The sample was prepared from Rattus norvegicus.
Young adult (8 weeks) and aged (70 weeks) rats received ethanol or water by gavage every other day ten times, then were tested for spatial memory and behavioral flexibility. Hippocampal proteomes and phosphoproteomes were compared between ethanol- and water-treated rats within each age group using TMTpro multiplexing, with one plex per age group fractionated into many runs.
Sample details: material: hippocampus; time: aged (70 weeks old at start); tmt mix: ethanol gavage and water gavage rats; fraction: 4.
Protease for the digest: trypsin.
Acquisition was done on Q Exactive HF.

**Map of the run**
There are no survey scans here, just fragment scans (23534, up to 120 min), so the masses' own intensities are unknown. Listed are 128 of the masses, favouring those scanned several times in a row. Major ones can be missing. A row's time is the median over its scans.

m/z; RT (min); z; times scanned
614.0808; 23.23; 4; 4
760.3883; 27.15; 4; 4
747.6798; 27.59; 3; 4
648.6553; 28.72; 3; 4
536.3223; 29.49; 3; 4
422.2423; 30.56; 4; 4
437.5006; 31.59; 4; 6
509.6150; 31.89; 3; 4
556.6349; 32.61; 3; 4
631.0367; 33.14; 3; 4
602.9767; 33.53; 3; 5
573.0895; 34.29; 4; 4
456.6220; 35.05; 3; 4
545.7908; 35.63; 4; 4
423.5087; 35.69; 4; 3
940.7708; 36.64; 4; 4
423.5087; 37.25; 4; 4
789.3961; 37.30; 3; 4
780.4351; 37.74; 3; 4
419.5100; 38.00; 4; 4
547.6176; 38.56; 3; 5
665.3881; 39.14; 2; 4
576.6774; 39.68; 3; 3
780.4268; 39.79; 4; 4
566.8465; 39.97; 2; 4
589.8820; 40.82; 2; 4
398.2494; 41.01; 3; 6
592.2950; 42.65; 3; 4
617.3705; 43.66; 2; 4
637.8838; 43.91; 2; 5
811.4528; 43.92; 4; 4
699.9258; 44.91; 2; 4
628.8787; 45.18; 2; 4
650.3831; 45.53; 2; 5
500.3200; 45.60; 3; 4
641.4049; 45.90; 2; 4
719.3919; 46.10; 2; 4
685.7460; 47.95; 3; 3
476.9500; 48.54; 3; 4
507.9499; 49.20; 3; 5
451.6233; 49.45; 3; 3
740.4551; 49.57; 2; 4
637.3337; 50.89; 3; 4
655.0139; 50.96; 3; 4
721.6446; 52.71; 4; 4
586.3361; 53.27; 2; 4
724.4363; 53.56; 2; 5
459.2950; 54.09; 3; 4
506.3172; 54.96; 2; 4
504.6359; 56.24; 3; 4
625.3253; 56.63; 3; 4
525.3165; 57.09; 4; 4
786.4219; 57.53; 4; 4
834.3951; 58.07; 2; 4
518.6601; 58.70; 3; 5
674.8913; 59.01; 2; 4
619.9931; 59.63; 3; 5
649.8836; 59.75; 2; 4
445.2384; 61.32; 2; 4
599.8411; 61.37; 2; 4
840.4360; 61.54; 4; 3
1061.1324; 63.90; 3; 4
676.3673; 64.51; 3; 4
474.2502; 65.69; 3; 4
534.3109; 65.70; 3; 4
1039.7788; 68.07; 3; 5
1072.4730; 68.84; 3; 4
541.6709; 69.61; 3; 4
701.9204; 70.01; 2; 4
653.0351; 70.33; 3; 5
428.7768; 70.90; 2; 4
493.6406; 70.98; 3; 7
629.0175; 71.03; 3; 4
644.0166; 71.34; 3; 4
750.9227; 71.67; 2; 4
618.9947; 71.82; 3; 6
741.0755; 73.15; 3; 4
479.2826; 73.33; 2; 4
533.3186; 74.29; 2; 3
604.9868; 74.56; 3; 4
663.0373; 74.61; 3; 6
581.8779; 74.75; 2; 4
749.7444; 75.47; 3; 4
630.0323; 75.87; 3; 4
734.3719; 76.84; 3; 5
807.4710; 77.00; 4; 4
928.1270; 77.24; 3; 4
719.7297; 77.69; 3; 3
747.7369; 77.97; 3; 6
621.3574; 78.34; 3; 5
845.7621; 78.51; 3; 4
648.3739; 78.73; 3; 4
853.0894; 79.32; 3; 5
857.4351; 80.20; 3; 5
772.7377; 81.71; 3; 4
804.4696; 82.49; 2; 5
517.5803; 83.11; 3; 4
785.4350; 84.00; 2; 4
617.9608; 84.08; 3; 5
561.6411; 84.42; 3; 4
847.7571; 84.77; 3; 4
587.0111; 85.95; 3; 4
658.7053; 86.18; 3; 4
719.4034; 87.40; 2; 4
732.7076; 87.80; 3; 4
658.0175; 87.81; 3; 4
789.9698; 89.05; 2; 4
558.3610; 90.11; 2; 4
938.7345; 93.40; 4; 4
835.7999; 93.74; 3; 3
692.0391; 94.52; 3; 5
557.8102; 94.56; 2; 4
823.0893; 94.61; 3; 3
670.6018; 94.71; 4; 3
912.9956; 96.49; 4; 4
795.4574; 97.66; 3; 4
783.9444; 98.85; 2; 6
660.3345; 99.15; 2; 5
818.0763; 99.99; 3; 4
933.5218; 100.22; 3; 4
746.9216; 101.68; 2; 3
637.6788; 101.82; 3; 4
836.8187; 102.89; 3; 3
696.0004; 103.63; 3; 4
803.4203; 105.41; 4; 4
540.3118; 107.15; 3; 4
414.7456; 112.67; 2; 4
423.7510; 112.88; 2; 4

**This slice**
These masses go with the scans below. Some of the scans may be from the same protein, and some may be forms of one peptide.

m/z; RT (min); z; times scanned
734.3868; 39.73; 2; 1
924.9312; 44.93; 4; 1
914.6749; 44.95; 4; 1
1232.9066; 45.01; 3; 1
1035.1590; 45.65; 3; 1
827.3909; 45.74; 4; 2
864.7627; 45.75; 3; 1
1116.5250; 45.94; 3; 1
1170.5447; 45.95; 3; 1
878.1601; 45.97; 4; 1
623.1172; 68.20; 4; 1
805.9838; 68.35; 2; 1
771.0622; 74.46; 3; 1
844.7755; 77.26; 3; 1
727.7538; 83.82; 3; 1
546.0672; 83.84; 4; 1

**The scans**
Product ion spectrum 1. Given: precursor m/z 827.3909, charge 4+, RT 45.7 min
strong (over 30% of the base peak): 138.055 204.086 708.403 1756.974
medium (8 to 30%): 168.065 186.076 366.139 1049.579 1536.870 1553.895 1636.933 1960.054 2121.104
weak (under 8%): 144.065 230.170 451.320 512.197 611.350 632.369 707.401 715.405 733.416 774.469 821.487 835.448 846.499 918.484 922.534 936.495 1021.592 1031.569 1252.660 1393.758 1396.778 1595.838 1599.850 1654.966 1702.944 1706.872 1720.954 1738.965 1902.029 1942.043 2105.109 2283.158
Assignment: [TMTpro]-GGNVTLPC[Carbamidomethyl]K[TMTpro] plus an N-glycan near 1753 Da; its composition is open, probability 0.90
From: Hyaluronan and proteoglycan link protein 1 (Hapln1, P03994)
Annotation: 451.320 = y1; 611.350 = y2; 708.403 = y3; 821.487 = y4; 922.534 = y5; 632.369 = b4; 733.416 = b5; 846.499 = b6; 715.405 = b5-H2O; 138.055 = HexNAc fragment oxonium; 144.065 = HexNAc fragment oxonium; 168.065 = HexNAc-2H2O oxonium; 186.076 = HexNAc-H2O oxonium; 204.086 = HexNAc oxonium; 366.139 = HexHexNAc oxonium; 512.197 = HexHexNAcFuc oxonium; 1553.895 = Y0; 1756.974 = Y1; 1960.054 = Y2

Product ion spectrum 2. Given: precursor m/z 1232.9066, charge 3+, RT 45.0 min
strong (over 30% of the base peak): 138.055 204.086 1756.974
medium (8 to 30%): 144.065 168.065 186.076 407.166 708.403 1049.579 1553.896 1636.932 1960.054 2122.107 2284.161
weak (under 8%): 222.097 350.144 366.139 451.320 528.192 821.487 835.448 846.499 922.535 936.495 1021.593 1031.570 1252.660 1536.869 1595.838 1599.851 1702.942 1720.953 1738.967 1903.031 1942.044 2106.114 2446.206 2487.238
Assignment: [TMTpro]-GGNVTLPC[Carbamidomethyl]K[TMTpro] carrying about 2143 Da of N-glycan of unsettled composition, probability 0.90
From: Hyaluronan and proteoglycan link protein 1 (Hapln1, P03994)
Annotation: 451.320 = y1; 708.403 = y3; 821.487 = y4; 922.535 = y5; 1021.593 = y6; 846.499 = b6; 138.055 = HexNAc fragment oxonium; 144.065 = HexNAc fragment oxonium; 168.065 = HexNAc-2H2O oxonium; 186.076 = HexNAc-H2O oxonium; 204.086 = HexNAc oxonium; 366.139 = HexHexNAc oxonium; 528.192 = Hex2HexNAc oxonium; 1553.896 = Y0; 1756.974 = Y1; 1903.031 = Y1+Fuc; 1960.054 = Y2; 2106.114 = Y2+Fuc; 2122.107 = Y3; 2284.161 = Y4; 2446.206 = Y5

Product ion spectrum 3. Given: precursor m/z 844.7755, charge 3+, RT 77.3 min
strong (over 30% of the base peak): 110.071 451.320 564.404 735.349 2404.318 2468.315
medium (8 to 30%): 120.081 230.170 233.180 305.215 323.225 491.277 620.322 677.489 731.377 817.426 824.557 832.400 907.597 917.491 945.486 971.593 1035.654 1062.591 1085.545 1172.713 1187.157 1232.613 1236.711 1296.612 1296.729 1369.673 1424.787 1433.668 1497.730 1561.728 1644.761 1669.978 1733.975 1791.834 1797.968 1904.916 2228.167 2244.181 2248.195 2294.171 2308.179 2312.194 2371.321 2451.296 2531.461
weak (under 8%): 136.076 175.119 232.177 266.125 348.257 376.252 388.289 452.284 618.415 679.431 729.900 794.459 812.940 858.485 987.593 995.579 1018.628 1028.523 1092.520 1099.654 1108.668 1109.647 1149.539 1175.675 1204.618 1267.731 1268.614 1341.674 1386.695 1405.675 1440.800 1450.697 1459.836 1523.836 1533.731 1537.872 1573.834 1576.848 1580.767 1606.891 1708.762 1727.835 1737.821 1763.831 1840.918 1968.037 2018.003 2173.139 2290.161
Assignment: [TMTpro]-ADEDPIM[Oxidation]GFHQM[Oxidation]FLLK[TMTpro], probability 0.99
From: Nuclear transport factor 2 (Nutf2, P61972)
Annotation: 451.320 = y1; 564.404 = y2; 677.489 = y3; 824.557 = y4; 971.593 = y5; 1099.654 = y6; 1236.711 = y7; 1440.800 = y9; 1797.968 = y12; 376.252 = b1; 491.277 = b2; 620.322 = b3; 735.349 = b4; 832.400 = b5; 945.486 = b6; 1092.520 = b7; 1149.539 = b8; 1296.612 = b9; 1433.668 = b10; 1561.728 = b11; 1708.762 = b12; 907.597 = y5-CH4SO; 1035.654 = y6-CH4SO; 1172.713 = y7-CH4SO; 1523.836 = y10-CH4SO; 1733.975 = y12-CH4SO; 1028.523 = b7-CH4SO; 1085.545 = b8-CH4SO; 1232.613 = b9-CH4SO; 1369.673 = b10-CH4SO; 1497.730 = b11-CH4SO; 1644.761 = b12-CH4SO; 1791.834 = b13-CH4SO; 1904.916 = b14-CH4SO; 2018.003 = b15-CH4SO; 348.257 = a1; 917.491 = a6; 1268.614 = a9; 1405.675 = a10; 1533.731 = a11; 110.071 = imm. H; 120.081 = imm. F; 305.215 = whole tag

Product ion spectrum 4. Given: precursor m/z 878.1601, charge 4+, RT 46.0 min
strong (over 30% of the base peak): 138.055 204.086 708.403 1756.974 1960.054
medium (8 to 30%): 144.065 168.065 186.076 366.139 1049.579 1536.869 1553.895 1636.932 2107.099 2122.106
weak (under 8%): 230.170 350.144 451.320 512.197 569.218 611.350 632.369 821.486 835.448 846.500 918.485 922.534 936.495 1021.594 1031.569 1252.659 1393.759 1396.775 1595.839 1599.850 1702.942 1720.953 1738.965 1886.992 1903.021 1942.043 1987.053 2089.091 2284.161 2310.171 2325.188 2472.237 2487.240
Assignment: [TMTpro]-GGNVTLPC[Carbamidomethyl]K[TMTpro] plus an N-glycan near 1956 Da; its composition is open, probability 0.90
From: Hyaluronan and proteoglycan link protein 1 (Hapln1, P03994)
Annotation: 451.320 = y1; 611.350 = y2; 708.403 = y3; 821.486 = y4; 922.534 = y5; 1021.594 = y6; 632.369 = b4; 846.500 = b6; 138.055 = HexNAc fragment oxonium; 144.065 = HexNAc fragment oxonium; 168.065 = HexNAc-2H2O oxonium; 186.076 = HexNAc-H2O oxonium; 204.086 = HexNAc oxonium; 366.139 = HexHexNAc oxonium; 512.197 = HexHexNAcFuc oxonium; 1553.895 = Y0; 1756.974 = Y1; 1903.021 = Y1+Fuc; 1960.054 = Y2; 2122.106 = Y3; 2284.161 = Y4

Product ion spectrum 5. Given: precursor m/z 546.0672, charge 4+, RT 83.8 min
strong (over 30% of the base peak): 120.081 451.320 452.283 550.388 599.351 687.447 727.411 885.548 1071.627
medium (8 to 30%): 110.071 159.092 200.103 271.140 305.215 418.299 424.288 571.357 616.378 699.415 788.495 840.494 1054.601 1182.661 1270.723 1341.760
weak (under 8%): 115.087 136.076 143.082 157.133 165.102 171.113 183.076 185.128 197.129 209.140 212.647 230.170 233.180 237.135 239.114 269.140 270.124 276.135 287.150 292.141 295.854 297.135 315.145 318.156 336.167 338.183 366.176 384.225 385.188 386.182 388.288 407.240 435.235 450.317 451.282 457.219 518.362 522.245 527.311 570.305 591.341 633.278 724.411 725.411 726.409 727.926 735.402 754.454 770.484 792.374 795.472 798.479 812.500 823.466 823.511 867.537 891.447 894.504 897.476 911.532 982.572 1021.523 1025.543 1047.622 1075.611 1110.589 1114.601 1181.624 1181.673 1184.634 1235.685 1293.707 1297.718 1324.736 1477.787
Assignment: [TMTpro]-FFQLAAQWPTHVK[TMTpro], probability 0.99
From: Phosphofurin acidic cluster sorting protein 1 (Pacs1, O88588)
Annotation: 451.320 = y1; 550.388 = y2; 687.447 = y3; 788.495 = y4; 885.548 = y5; 295.854 = y5+++; 1071.627 = y6; 1270.723 = y8; 1341.760 = y9; 727.926 = y10++; 452.283 = b1; 599.351 = b2; 727.411 = b3; 840.494 = b4; 911.532 = b5; 982.572 = b6; 770.484 = y4-H2O; 867.537 = y5-H2O; 1054.601 = y6-NH3; 527.311 = y6-H2O++; 1181.673 = y7-H2O; 1182.661 = y7-NH3; 591.341 = y7-H2O++; 1324.736 = y9-NH3; 823.466 = b4-NH3; 894.504 = b5-NH3; 1477.787 = b10-NH3; 424.288 = a1; 571.357 = a2; 699.415 = a3; 812.500 = a4; 115.087 = internal-AA-CO; 143.082 = internal-AA; 157.133 = internal-LA-CO; 185.128 = internal-LA; 200.103 = internal-AQ; 209.140 = internal-HV-CO; 237.135 = internal-HV; 239.114 = internal-TH; 271.140 = internal-AAQ; 276.135 = internal-FQ; 287.150 = internal-QW-CO; 315.145 = internal-QW; 318.156 = internal-PTH-H2O; 336.167 = internal-PTH; 338.183 = internal-THV; 384.225 = internal-QLAA; 385.188 = internal-WPT; 386.182 = internal-AQW; 435.235 = internal-PTHV; 457.219 = internal-AAQW; 522.245 = internal-WPTH; 110.071 = imm. H; 120.081 = imm. F; 159.092 = imm. W; 305.215 = whole tag

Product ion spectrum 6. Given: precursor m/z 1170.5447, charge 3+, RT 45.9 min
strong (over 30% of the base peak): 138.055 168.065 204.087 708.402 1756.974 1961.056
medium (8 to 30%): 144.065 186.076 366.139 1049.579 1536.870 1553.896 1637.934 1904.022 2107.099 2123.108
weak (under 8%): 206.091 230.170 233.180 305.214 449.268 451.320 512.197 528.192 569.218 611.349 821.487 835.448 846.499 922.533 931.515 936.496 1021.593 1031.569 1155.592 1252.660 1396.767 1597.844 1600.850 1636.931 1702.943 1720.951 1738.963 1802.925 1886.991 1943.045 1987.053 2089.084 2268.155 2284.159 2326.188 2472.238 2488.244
Assignment: [TMTpro]-GGNVTLPC[Carbamidomethyl]K[TMTpro], glycosylated (about 1956 Da of glycan, composition uncertain), probability 0.90
From: Hyaluronan and proteoglycan link protein 1 (Hapln1, P03994)
Annotation: 451.320 = y1; 611.349 = y2; 708.402 = y3; 821.487 = y4; 922.533 = y5; 1021.593 = y6; 846.499 = b6; 138.055 = HexNAc fragment oxonium; 144.065 = HexNAc fragment oxonium; 168.065 = HexNAc-2H2O oxonium; 186.076 = HexNAc-H2O oxonium; 204.087 = HexNAc oxonium; 366.139 = HexHexNAc oxonium; 512.197 = HexHexNAcFuc oxonium; 528.192 = Hex2HexNAc oxonium; 1553.896 = Y0; 1756.974 = Y1; 2284.159 = Y4; 305.214 = whole tag

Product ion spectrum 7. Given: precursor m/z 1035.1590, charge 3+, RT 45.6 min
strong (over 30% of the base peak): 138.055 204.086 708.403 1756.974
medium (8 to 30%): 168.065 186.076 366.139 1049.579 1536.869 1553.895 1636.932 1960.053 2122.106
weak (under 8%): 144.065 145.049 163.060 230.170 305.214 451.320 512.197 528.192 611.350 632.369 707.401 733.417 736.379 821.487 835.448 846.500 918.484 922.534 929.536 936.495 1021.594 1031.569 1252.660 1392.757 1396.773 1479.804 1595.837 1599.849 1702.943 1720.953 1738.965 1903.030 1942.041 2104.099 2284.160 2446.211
Assignment: [TMTpro]-GGNVTLPC[Carbamidomethyl]K[TMTpro] carrying about 1550 Da of N-glycan of unsettled composition, probability 0.90
From: Hyaluronan and proteoglycan link protein 1 (Hapln1, P03994)
Annotation: 451.320 = y1; 611.350 = y2; 708.403 = y3; 821.487 = y4; 922.534 = y5; 1021.594 = y6; 632.369 = b4; 733.417 = b5; 846.500 = b6; 138.055 = HexNAc fragment oxonium; 144.065 = HexNAc fragment oxonium; 168.065 = HexNAc-2H2O oxonium; 186.076 = HexNAc-H2O oxonium; 204.086 = HexNAc oxonium; 366.139 = HexHexNAc oxonium; 512.197 = HexHexNAcFuc oxonium; 528.192 = Hex2HexNAc oxonium; 1553.895 = Y0; 1756.974 = Y1; 1903.030 = Y1+Fuc; 1960.053 = Y2; 2122.106 = Y3; 2284.160 = Y4; 2446.211 = Y5; 305.214 = whole tag

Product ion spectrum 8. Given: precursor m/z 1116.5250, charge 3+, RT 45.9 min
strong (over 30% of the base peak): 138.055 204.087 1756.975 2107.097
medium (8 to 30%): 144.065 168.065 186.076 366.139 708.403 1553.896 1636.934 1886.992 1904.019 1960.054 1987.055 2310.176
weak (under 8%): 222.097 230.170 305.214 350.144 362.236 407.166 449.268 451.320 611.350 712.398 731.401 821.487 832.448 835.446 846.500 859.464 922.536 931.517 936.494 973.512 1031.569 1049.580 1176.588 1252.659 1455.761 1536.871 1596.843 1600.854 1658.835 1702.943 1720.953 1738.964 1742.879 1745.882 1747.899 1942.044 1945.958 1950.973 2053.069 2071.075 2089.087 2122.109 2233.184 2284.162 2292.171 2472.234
Assignment: [TMTpro]-GGNVTLPC[Carbamidomethyl]K[TMTpro] with an N-glycan of about 1794 Da, composition not settled, probability 0.90
From: Hyaluronan and proteoglycan link protein 1 (Hapln1, P03994)
Annotation: 451.320 = y1; 611.350 = y2; 708.403 = y3; 821.487 = y4; 922.536 = y5; 362.236 = b1; 846.500 = b6; 138.055 = HexNAc fragment oxonium; 144.065 = HexNAc fragment oxonium; 168.065 = HexNAc-2H2O oxonium; 186.076 = HexNAc-H2O oxonium; 204.087 = HexNAc oxonium; 366.139 = HexHexNAc oxonium; 1553.896 = Y0; 1756.975 = Y1; 1960.054 = Y2; 2122.109 = Y3; 2284.162 = Y4; 305.214 = whole tag

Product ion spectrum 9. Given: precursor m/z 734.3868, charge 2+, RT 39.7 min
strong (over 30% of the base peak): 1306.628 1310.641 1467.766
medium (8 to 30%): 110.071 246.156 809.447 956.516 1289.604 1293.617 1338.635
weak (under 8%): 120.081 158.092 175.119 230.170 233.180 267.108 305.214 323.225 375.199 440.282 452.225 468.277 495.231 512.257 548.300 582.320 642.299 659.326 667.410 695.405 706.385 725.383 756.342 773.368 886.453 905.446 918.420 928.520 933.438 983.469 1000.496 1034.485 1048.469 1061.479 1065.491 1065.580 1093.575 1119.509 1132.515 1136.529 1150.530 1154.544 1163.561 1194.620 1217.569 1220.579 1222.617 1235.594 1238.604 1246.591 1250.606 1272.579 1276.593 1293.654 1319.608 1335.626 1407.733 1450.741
Assignment: [TMTpro]-YNLNFHEAR, probability 0.99
From: Hyaluronan and proteoglycan link protein 1 (Hapln1, P03994)
Annotation: 175.119 = y1; 246.156 = y2; 375.199 = y3; 512.257 = y4; 659.326 = y5; 773.368 = y6; 886.453 = y7; 1000.496 = y8; 468.277 = b1; 582.320 = b2; 695.405 = b3; 809.447 = b4; 956.516 = b5; 1093.575 = b6; 1222.617 = b7; 1293.654 = b8; 158.092 = y1-NH3; 495.231 = y4-NH3; 642.299 = y5-NH3; 756.342 = y6-NH3; 983.469 = y8-NH3; 440.282 = a1; 667.410 = a3; 928.520 = a5; 1065.580 = a6; 1194.620 = a7; 725.383 = p-H2O++; 1467.766 = p; 110.071 = imm. H; 120.081 = imm. F; 305.214 = whole tag

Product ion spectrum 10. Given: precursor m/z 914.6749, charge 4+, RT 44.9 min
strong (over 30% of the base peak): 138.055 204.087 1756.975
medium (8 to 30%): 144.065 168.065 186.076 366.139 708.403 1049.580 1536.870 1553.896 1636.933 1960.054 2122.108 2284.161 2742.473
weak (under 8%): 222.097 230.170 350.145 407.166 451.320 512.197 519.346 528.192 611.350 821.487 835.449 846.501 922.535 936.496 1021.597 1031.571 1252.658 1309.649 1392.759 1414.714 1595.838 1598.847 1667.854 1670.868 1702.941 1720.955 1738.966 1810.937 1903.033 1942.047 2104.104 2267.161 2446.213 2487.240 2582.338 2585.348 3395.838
Assignment: [TMTpro]-GGNVTLPC[Carbamidomethyl]K[TMTpro] carrying about 2102 Da of N-glycan of unsettled composition, probability 0.90
From: Hyaluronan and proteoglycan link protein 1 (Hapln1, P03994)
Annotation: 451.320 = y1; 611.350 = y2; 708.403 = y3; 821.487 = y4; 922.535 = y5; 1021.597 = y6; 846.501 = b6; 138.055 = HexNAc fragment oxonium; 144.065 = HexNAc fragment oxonium; 168.065 = HexNAc-2H2O oxonium; 186.076 = HexNAc-H2O oxonium; 204.087 = HexNAc oxonium; 366.139 = HexHexNAc oxonium; 512.197 = HexHexNAcFuc oxonium; 528.192 = Hex2HexNAc oxonium; 1553.896 = Y0; 1756.975 = Y1; 1903.033 = Y1+Fuc; 1960.054 = Y2; 2122.108 = Y3; 2284.161 = Y4; 2446.213 = Y5

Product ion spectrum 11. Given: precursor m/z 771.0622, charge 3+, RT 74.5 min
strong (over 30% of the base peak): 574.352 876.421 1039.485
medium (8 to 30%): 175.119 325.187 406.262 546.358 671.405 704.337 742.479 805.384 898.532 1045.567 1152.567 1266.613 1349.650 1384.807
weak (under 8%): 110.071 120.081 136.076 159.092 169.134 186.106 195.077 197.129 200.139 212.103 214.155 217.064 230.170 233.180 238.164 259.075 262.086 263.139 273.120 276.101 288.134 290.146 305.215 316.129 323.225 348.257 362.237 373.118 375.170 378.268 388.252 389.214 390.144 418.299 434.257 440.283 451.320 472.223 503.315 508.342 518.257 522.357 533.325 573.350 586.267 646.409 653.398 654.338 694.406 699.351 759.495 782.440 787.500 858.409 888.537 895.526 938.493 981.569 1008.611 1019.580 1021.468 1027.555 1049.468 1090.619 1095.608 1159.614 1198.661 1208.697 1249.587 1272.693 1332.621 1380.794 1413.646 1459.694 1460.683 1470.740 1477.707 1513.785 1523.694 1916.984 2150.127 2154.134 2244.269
Assignment: [TMTpro]-TPAPVQM[Oxidation]NLYATWEVDR, probability 0.99
From: Phosphofurin acidic cluster sorting protein 1 (Pacs1, O88588)
Annotation: 175.119 = y1; 290.146 = y2; 389.214 = y3; 518.257 = y4; 704.337 = y5; 805.384 = y6; 876.421 = y7; 1039.485 = y8; 1152.567 = y9; 1266.613 = y10; 1413.646 = y11; 406.262 = b1; 503.315 = b2; 574.352 = b3; 671.405 = b4; 898.532 = b6; 1045.567 = b7; 1159.614 = b8; 1272.693 = b9; 273.120 = y2-NH3; 186.106 = y3-H2O++; 858.409 = y7-H2O; 1021.468 = y8-H2O; 1249.587 = y10-NH3; 1349.650 = y11-CH4SO; 1477.707 = y12-CH4SO; 1523.694 = y12-H2O; 653.398 = b4-H2O; 981.569 = b7-CH4SO; 1027.555 = b7-H2O; 1095.608 = b8-CH4SO; 1208.697 = b9-CH4SO; 378.268 = a1; 546.358 = a3; 169.134 = internal-PV-CO; 197.129 = internal-PV; 262.086 = internal-M[Oxidation]N; 276.101 = internal-QM[Oxidation]; 288.134 = internal-TW; 316.129 = internal-WE; 325.187 = internal-PVQ; 375.170 = internal-VQM[Oxidation]; 390.144 = internal-QM[Oxidation]N; 472.223 = internal-PVQM[Oxidation]; 586.267 = internal-PVQM[Oxidation]N; 699.351 = internal-PVQM[Oxidation]NL; 136.076 = imm. Y; 159.092 = imm. W; 305.215 = whole tag
Likely interfering peptide: [TMTpro]-EVLIEMAK[TMTpro] (2+), giving 451.320 = y1; 522.357 = y2; 533.325 = b2; 646.409 = b3; 759.495 = b4; 782.440 = y4; 888.537 = b5; 895.526 = y5; 1008.611 = y6; 1019.580 = b6; 1090.619 = b7

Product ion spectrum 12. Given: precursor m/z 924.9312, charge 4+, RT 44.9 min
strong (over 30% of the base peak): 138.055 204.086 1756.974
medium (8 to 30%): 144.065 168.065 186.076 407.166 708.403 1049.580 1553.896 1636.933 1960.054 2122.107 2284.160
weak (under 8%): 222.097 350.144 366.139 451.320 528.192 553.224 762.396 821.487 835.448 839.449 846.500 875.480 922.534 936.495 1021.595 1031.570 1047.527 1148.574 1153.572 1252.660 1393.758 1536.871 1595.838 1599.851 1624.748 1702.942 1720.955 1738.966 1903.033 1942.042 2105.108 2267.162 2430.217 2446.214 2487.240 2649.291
Assignment: [TMTpro]-GGNVTLPC[Carbamidomethyl]K[TMTpro] plus an N-glycan near 2143 Da; its composition is open, probability 0.90
From: Hyaluronan and proteoglycan link protein 1 (Hapln1, P03994)
Annotation: 451.320 = y1; 708.403 = y3; 821.487 = y4; 922.534 = y5; 1021.595 = y6; 846.500 = b6; 138.055 = HexNAc fragment oxonium; 144.065 = HexNAc fragment oxonium; 168.065 = HexNAc-2H2O oxonium; 186.076 = HexNAc-H2O oxonium; 204.086 = HexNAc oxonium; 366.139 = HexHexNAc oxonium; 528.192 = Hex2HexNAc oxonium; 1553.896 = Y0; 1756.974 = Y1; 1903.033 = Y1+Fuc; 1960.054 = Y2; 2122.107 = Y3; 2284.160 = Y4; 2446.214 = Y5

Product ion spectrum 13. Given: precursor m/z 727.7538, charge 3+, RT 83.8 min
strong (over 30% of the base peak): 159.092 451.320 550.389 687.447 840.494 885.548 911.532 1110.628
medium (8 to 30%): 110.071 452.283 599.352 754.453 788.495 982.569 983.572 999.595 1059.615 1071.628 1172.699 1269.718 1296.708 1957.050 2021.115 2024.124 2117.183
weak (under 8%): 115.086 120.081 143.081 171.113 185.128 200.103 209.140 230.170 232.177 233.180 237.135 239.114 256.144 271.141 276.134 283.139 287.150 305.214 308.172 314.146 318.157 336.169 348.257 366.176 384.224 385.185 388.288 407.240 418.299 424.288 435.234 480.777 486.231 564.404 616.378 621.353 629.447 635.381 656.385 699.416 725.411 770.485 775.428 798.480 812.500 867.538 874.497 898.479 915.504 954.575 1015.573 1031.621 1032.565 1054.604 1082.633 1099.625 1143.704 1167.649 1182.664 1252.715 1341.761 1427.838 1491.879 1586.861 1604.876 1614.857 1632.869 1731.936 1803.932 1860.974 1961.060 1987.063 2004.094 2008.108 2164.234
The same neutral mass as scan 5, in a different charge state and at about the same time. The peaks in common include that scan's b6, y1, y2, y3, y4, y5, y6 and y9.
Assignment: [TMTpro]-FFQLAAQWPTHVK[TMTpro], probability 0.99
From: Phosphofurin acidic cluster sorting protein 1 (Pacs1, O88588)
Annotation: 451.320 = y1; 550.389 = y2; 687.447 = y3; 788.495 = y4; 885.548 = y5; 1071.628 = y6; 1341.761 = y9; 452.283 = b1; 599.352 = b2; 840.494 = b4; 911.532 = b5; 982.569 = b6; 1110.628 = b7; 1296.708 = b8; 770.485 = y4-H2O; 867.538 = y5-H2O; 1054.604 = y6-NH3; 1182.664 = y7-NH3; 1252.715 = y8-H2O; 424.288 = a1; 699.416 = a3; 812.500 = a4; 954.575 = a6; 1082.633 = a7; 115.086 = internal-AA-CO; 143.081 = internal-AA; 185.128 = internal-LA; 200.103 = internal-AQ; 209.140 = internal-HV-CO; 237.135 = internal-HV; 239.114 = internal-TH; 271.141 = internal-AAQ; 276.134 = internal-FQ; 318.157 = internal-PTH-H2O; 336.169 = internal-PTH; 384.224 = internal-QLAA; 385.185 = internal-WPT; 435.234 = internal-PTHV; 110.071 = imm. H; 120.081 = imm. F; 159.092 = imm. W; 305.214 = whole tag; 983.572 = b6 13C

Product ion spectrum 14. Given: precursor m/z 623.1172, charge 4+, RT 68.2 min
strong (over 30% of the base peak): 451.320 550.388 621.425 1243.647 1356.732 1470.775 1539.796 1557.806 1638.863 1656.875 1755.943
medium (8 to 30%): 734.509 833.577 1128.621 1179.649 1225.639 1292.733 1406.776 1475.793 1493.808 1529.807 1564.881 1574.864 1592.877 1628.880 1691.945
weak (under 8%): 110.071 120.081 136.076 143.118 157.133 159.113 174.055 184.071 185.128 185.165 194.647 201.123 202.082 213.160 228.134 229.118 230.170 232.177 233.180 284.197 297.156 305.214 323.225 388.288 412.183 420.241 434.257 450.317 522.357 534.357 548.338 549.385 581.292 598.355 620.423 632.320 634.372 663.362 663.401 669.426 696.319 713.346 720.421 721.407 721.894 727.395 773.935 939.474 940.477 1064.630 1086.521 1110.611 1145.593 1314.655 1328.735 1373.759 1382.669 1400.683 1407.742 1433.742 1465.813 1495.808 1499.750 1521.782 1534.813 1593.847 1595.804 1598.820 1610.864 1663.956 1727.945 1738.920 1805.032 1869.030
Assignment: [TMTpro]-EM[Oxidation]DK[TMTpro]DLNSVVIAVK[TMTpro], probability 0.99
From: Phosphofurin acidic cluster sorting protein 1 (Pacs1, O88588)
Annotation: 451.320 = y1; 550.388 = y2; 621.425 = y3; 734.509 = y4; 833.577 = y5; 434.257 = b1; 581.292 = b2; 696.319 = b3; 1128.621 = b4; 1243.647 = b5; 1356.732 = b6; 1470.775 = b7; 1557.806 = b8; 1656.875 = b9; 1755.943 = b10; 1869.030 = b11; 632.320 = b3-CH4SO; 1110.611 = b4-H2O; 1179.649 = b5-CH4SO; 1225.639 = b5-H2O; 1292.733 = b6-CH4SO; 1406.776 = b7-CH4SO; 1493.808 = b8-CH4SO; 1539.796 = b8-H2O; 1592.877 = b9-CH4SO; 1638.863 = b9-H2O; 1691.945 = b10-CH4SO; 1738.920 = b10-NH3; 1805.032 = b11-CH4SO; 1328.735 = a6; 1529.807 = a8; 1628.880 = a9; 1727.945 = a10; 157.133 = internal-IA-CO; 184.071 = internal-NS-H2O; 185.128 = internal-IA; 185.165 = internal-VI-CO; 201.123 = internal-DL-CO; 202.082 = internal-NS; 213.160 = internal-VI; 228.134 = internal-LN; 229.118 = internal-DL; 284.197 = internal-VIA; 548.338 = internal-DK[TMTpro]; 663.362 = internal-DK[TMTpro]D; 305.214 = whole tag

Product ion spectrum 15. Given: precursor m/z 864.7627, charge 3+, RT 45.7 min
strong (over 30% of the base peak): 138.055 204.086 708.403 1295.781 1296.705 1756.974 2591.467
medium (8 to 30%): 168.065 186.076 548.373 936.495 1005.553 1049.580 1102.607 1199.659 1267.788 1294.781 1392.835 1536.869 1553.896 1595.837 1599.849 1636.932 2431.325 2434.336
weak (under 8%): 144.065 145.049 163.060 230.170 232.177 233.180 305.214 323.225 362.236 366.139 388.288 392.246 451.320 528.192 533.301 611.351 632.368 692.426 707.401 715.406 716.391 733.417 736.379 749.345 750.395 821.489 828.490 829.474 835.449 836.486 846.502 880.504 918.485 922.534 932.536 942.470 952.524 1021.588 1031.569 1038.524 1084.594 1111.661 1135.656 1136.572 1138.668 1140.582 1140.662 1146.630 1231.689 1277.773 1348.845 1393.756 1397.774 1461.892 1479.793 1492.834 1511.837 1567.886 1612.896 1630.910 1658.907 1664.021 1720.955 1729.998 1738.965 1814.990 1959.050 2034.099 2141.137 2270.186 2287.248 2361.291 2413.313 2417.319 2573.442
Assignment: [TMTpro]-GGNVTLPC[Carbamidomethyl]K[TMTpro], glycosylated (about 1038 Da of glycan, composition uncertain), probability 0.90
From: Hyaluronan and proteoglycan link protein 1 (Hapln1, P03994)
Annotation: 451.320 = y1; 611.351 = y2; 708.403 = y3; 821.489 = y4; 922.534 = y5; 1135.656 = y7; 362.236 = b1; 533.301 = b3; 632.368 = b4; 733.417 = b5; 846.502 = b6; 715.406 = b5-H2O; 716.391 = b5-NH3; 828.490 = b6-H2O; 829.474 = b6-NH3; 138.055 = HexNAc fragment oxonium; 144.065 = HexNAc fragment oxonium; 168.065 = HexNAc-2H2O oxonium; 186.076 = HexNAc-H2O oxonium; 204.086 = HexNAc oxonium; 366.139 = HexHexNAc oxonium; 528.192 = Hex2HexNAc oxonium; 1553.896 = Y0; 1756.974 = Y1; 305.214 = whole tag

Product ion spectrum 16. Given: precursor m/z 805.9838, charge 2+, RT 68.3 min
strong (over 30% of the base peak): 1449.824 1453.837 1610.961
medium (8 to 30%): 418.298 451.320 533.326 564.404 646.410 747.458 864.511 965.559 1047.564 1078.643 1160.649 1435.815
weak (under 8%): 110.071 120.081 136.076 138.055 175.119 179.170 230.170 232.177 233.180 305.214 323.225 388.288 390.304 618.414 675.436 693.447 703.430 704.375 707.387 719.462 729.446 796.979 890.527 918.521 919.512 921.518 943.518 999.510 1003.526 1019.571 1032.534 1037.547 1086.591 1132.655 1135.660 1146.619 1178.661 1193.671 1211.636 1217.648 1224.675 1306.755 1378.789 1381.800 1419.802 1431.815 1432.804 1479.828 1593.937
Assignment: [TMTpro]-LDLTGNEIK[TMTpro], probability 0.99
From: Leucine-rich repeat transmembrane neuronal protein 2 (Lrrtm2, D4A7P2)
Annotation: 451.320 = y1; 564.404 = y2; 693.447 = y3; 864.511 = y5; 965.559 = y6; 1078.643 = y7; 1193.671 = y8; 418.298 = b1; 533.326 = b2; 646.410 = b3; 747.458 = b4; 918.521 = b6; 1047.564 = b7; 1160.649 = b8; 675.436 = y3-H2O; 729.446 = b4-H2O; 390.304 = a1; 618.414 = a3; 719.462 = a4; 890.527 = a6; 1019.571 = a7; 1132.655 = a8; 796.979 = p-H2O++; 1610.961 = p; 305.214 = whole tag

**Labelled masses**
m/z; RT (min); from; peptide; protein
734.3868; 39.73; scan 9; [TMTpro]-YNLNFHEAR; Hapln1
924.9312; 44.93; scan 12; [TMTpro]-GGNVTLPC[Carbamidomethyl]K[TMTpro] carrying about 2143 Da of N-glycan of unsettled composition; Hapln1
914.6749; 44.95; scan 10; [TMTpro]-GGNVTLPC[Carbamidomethyl]K[TMTpro] carrying about 2102 Da of N-glycan of unsettled composition; Hapln1
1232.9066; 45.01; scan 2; [TMTpro]-GGNVTLPC[Carbamidomethyl]K[TMTpro] plus an N-glycan near 2143 Da; its composition is open; Hapln1
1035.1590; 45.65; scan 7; [TMTpro]-GGNVTLPC[Carbamidomethyl]K[TMTpro] with an N-glycan of about 1550 Da, composition not settled; Hapln1
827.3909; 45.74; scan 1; [TMTpro]-GGNVTLPC[Carbamidomethyl]K[TMTpro], glycosylated (about 1753 Da of glycan, composition uncertain); Hapln1
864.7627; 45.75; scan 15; [TMTpro]-GGNVTLPC[Carbamidomethyl]K[TMTpro], glycosylated (about 1038 Da of glycan, composition uncertain); Hapln1
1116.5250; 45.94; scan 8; [TMTpro]-GGNVTLPC[Carbamidomethyl]K[TMTpro], glycosylated (about 1794 Da of glycan, composition uncertain); Hapln1
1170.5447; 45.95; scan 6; [TMTpro]-GGNVTLPC[Carbamidomethyl]K[TMTpro] carrying about 1956 Da of N-glycan of unsettled composition; Hapln1
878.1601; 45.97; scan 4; [TMTpro]-GGNVTLPC[Carbamidomethyl]K[TMTpro] plus an N-glycan near 1956 Da; its composition is open; Hapln1
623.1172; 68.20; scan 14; [TMTpro]-EM[Oxidation]DK[TMTpro]DLNSVVIAVK[TMTpro]; Pacs1
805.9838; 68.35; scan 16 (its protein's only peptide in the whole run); [TMTpro]-LDLTGNEIK[TMTpro]; Lrrtm2 (rests on one peptide)
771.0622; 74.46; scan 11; [TMTpro]-TPAPVQM[Oxidation]NLYATWEVDR; Pacs1
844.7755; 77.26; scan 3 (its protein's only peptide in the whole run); [TMTpro]-ADEDPIM[Oxidation]GFHQM[Oxidation]FLLK[TMTpro]; Nutf2 (rests on one peptide)
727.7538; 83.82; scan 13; [TMTpro]-FFQLAAQWPTHVK[TMTpro]; Pacs1
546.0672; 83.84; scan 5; [TMTpro]-FFQLAAQWPTHVK[TMTpro]; Pacs1

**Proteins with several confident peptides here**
- Scans 1, 2, 4, 6, 7, 8, 9, 10, 12 and 15: 2 peptides of Hyaluronan and proteoglycan link protein 1 (Hapln1, P03994). These scans cover residues 54-62 and 170-178 of its 354 residues.
- Scans 5, 11, 13 and 14: 3 peptides of Phosphofurin acidic cluster sorting protein 1 (Pacs1, O88588). These scans cover residues 93-109, 131-144 and 936-948 of its 961 residues.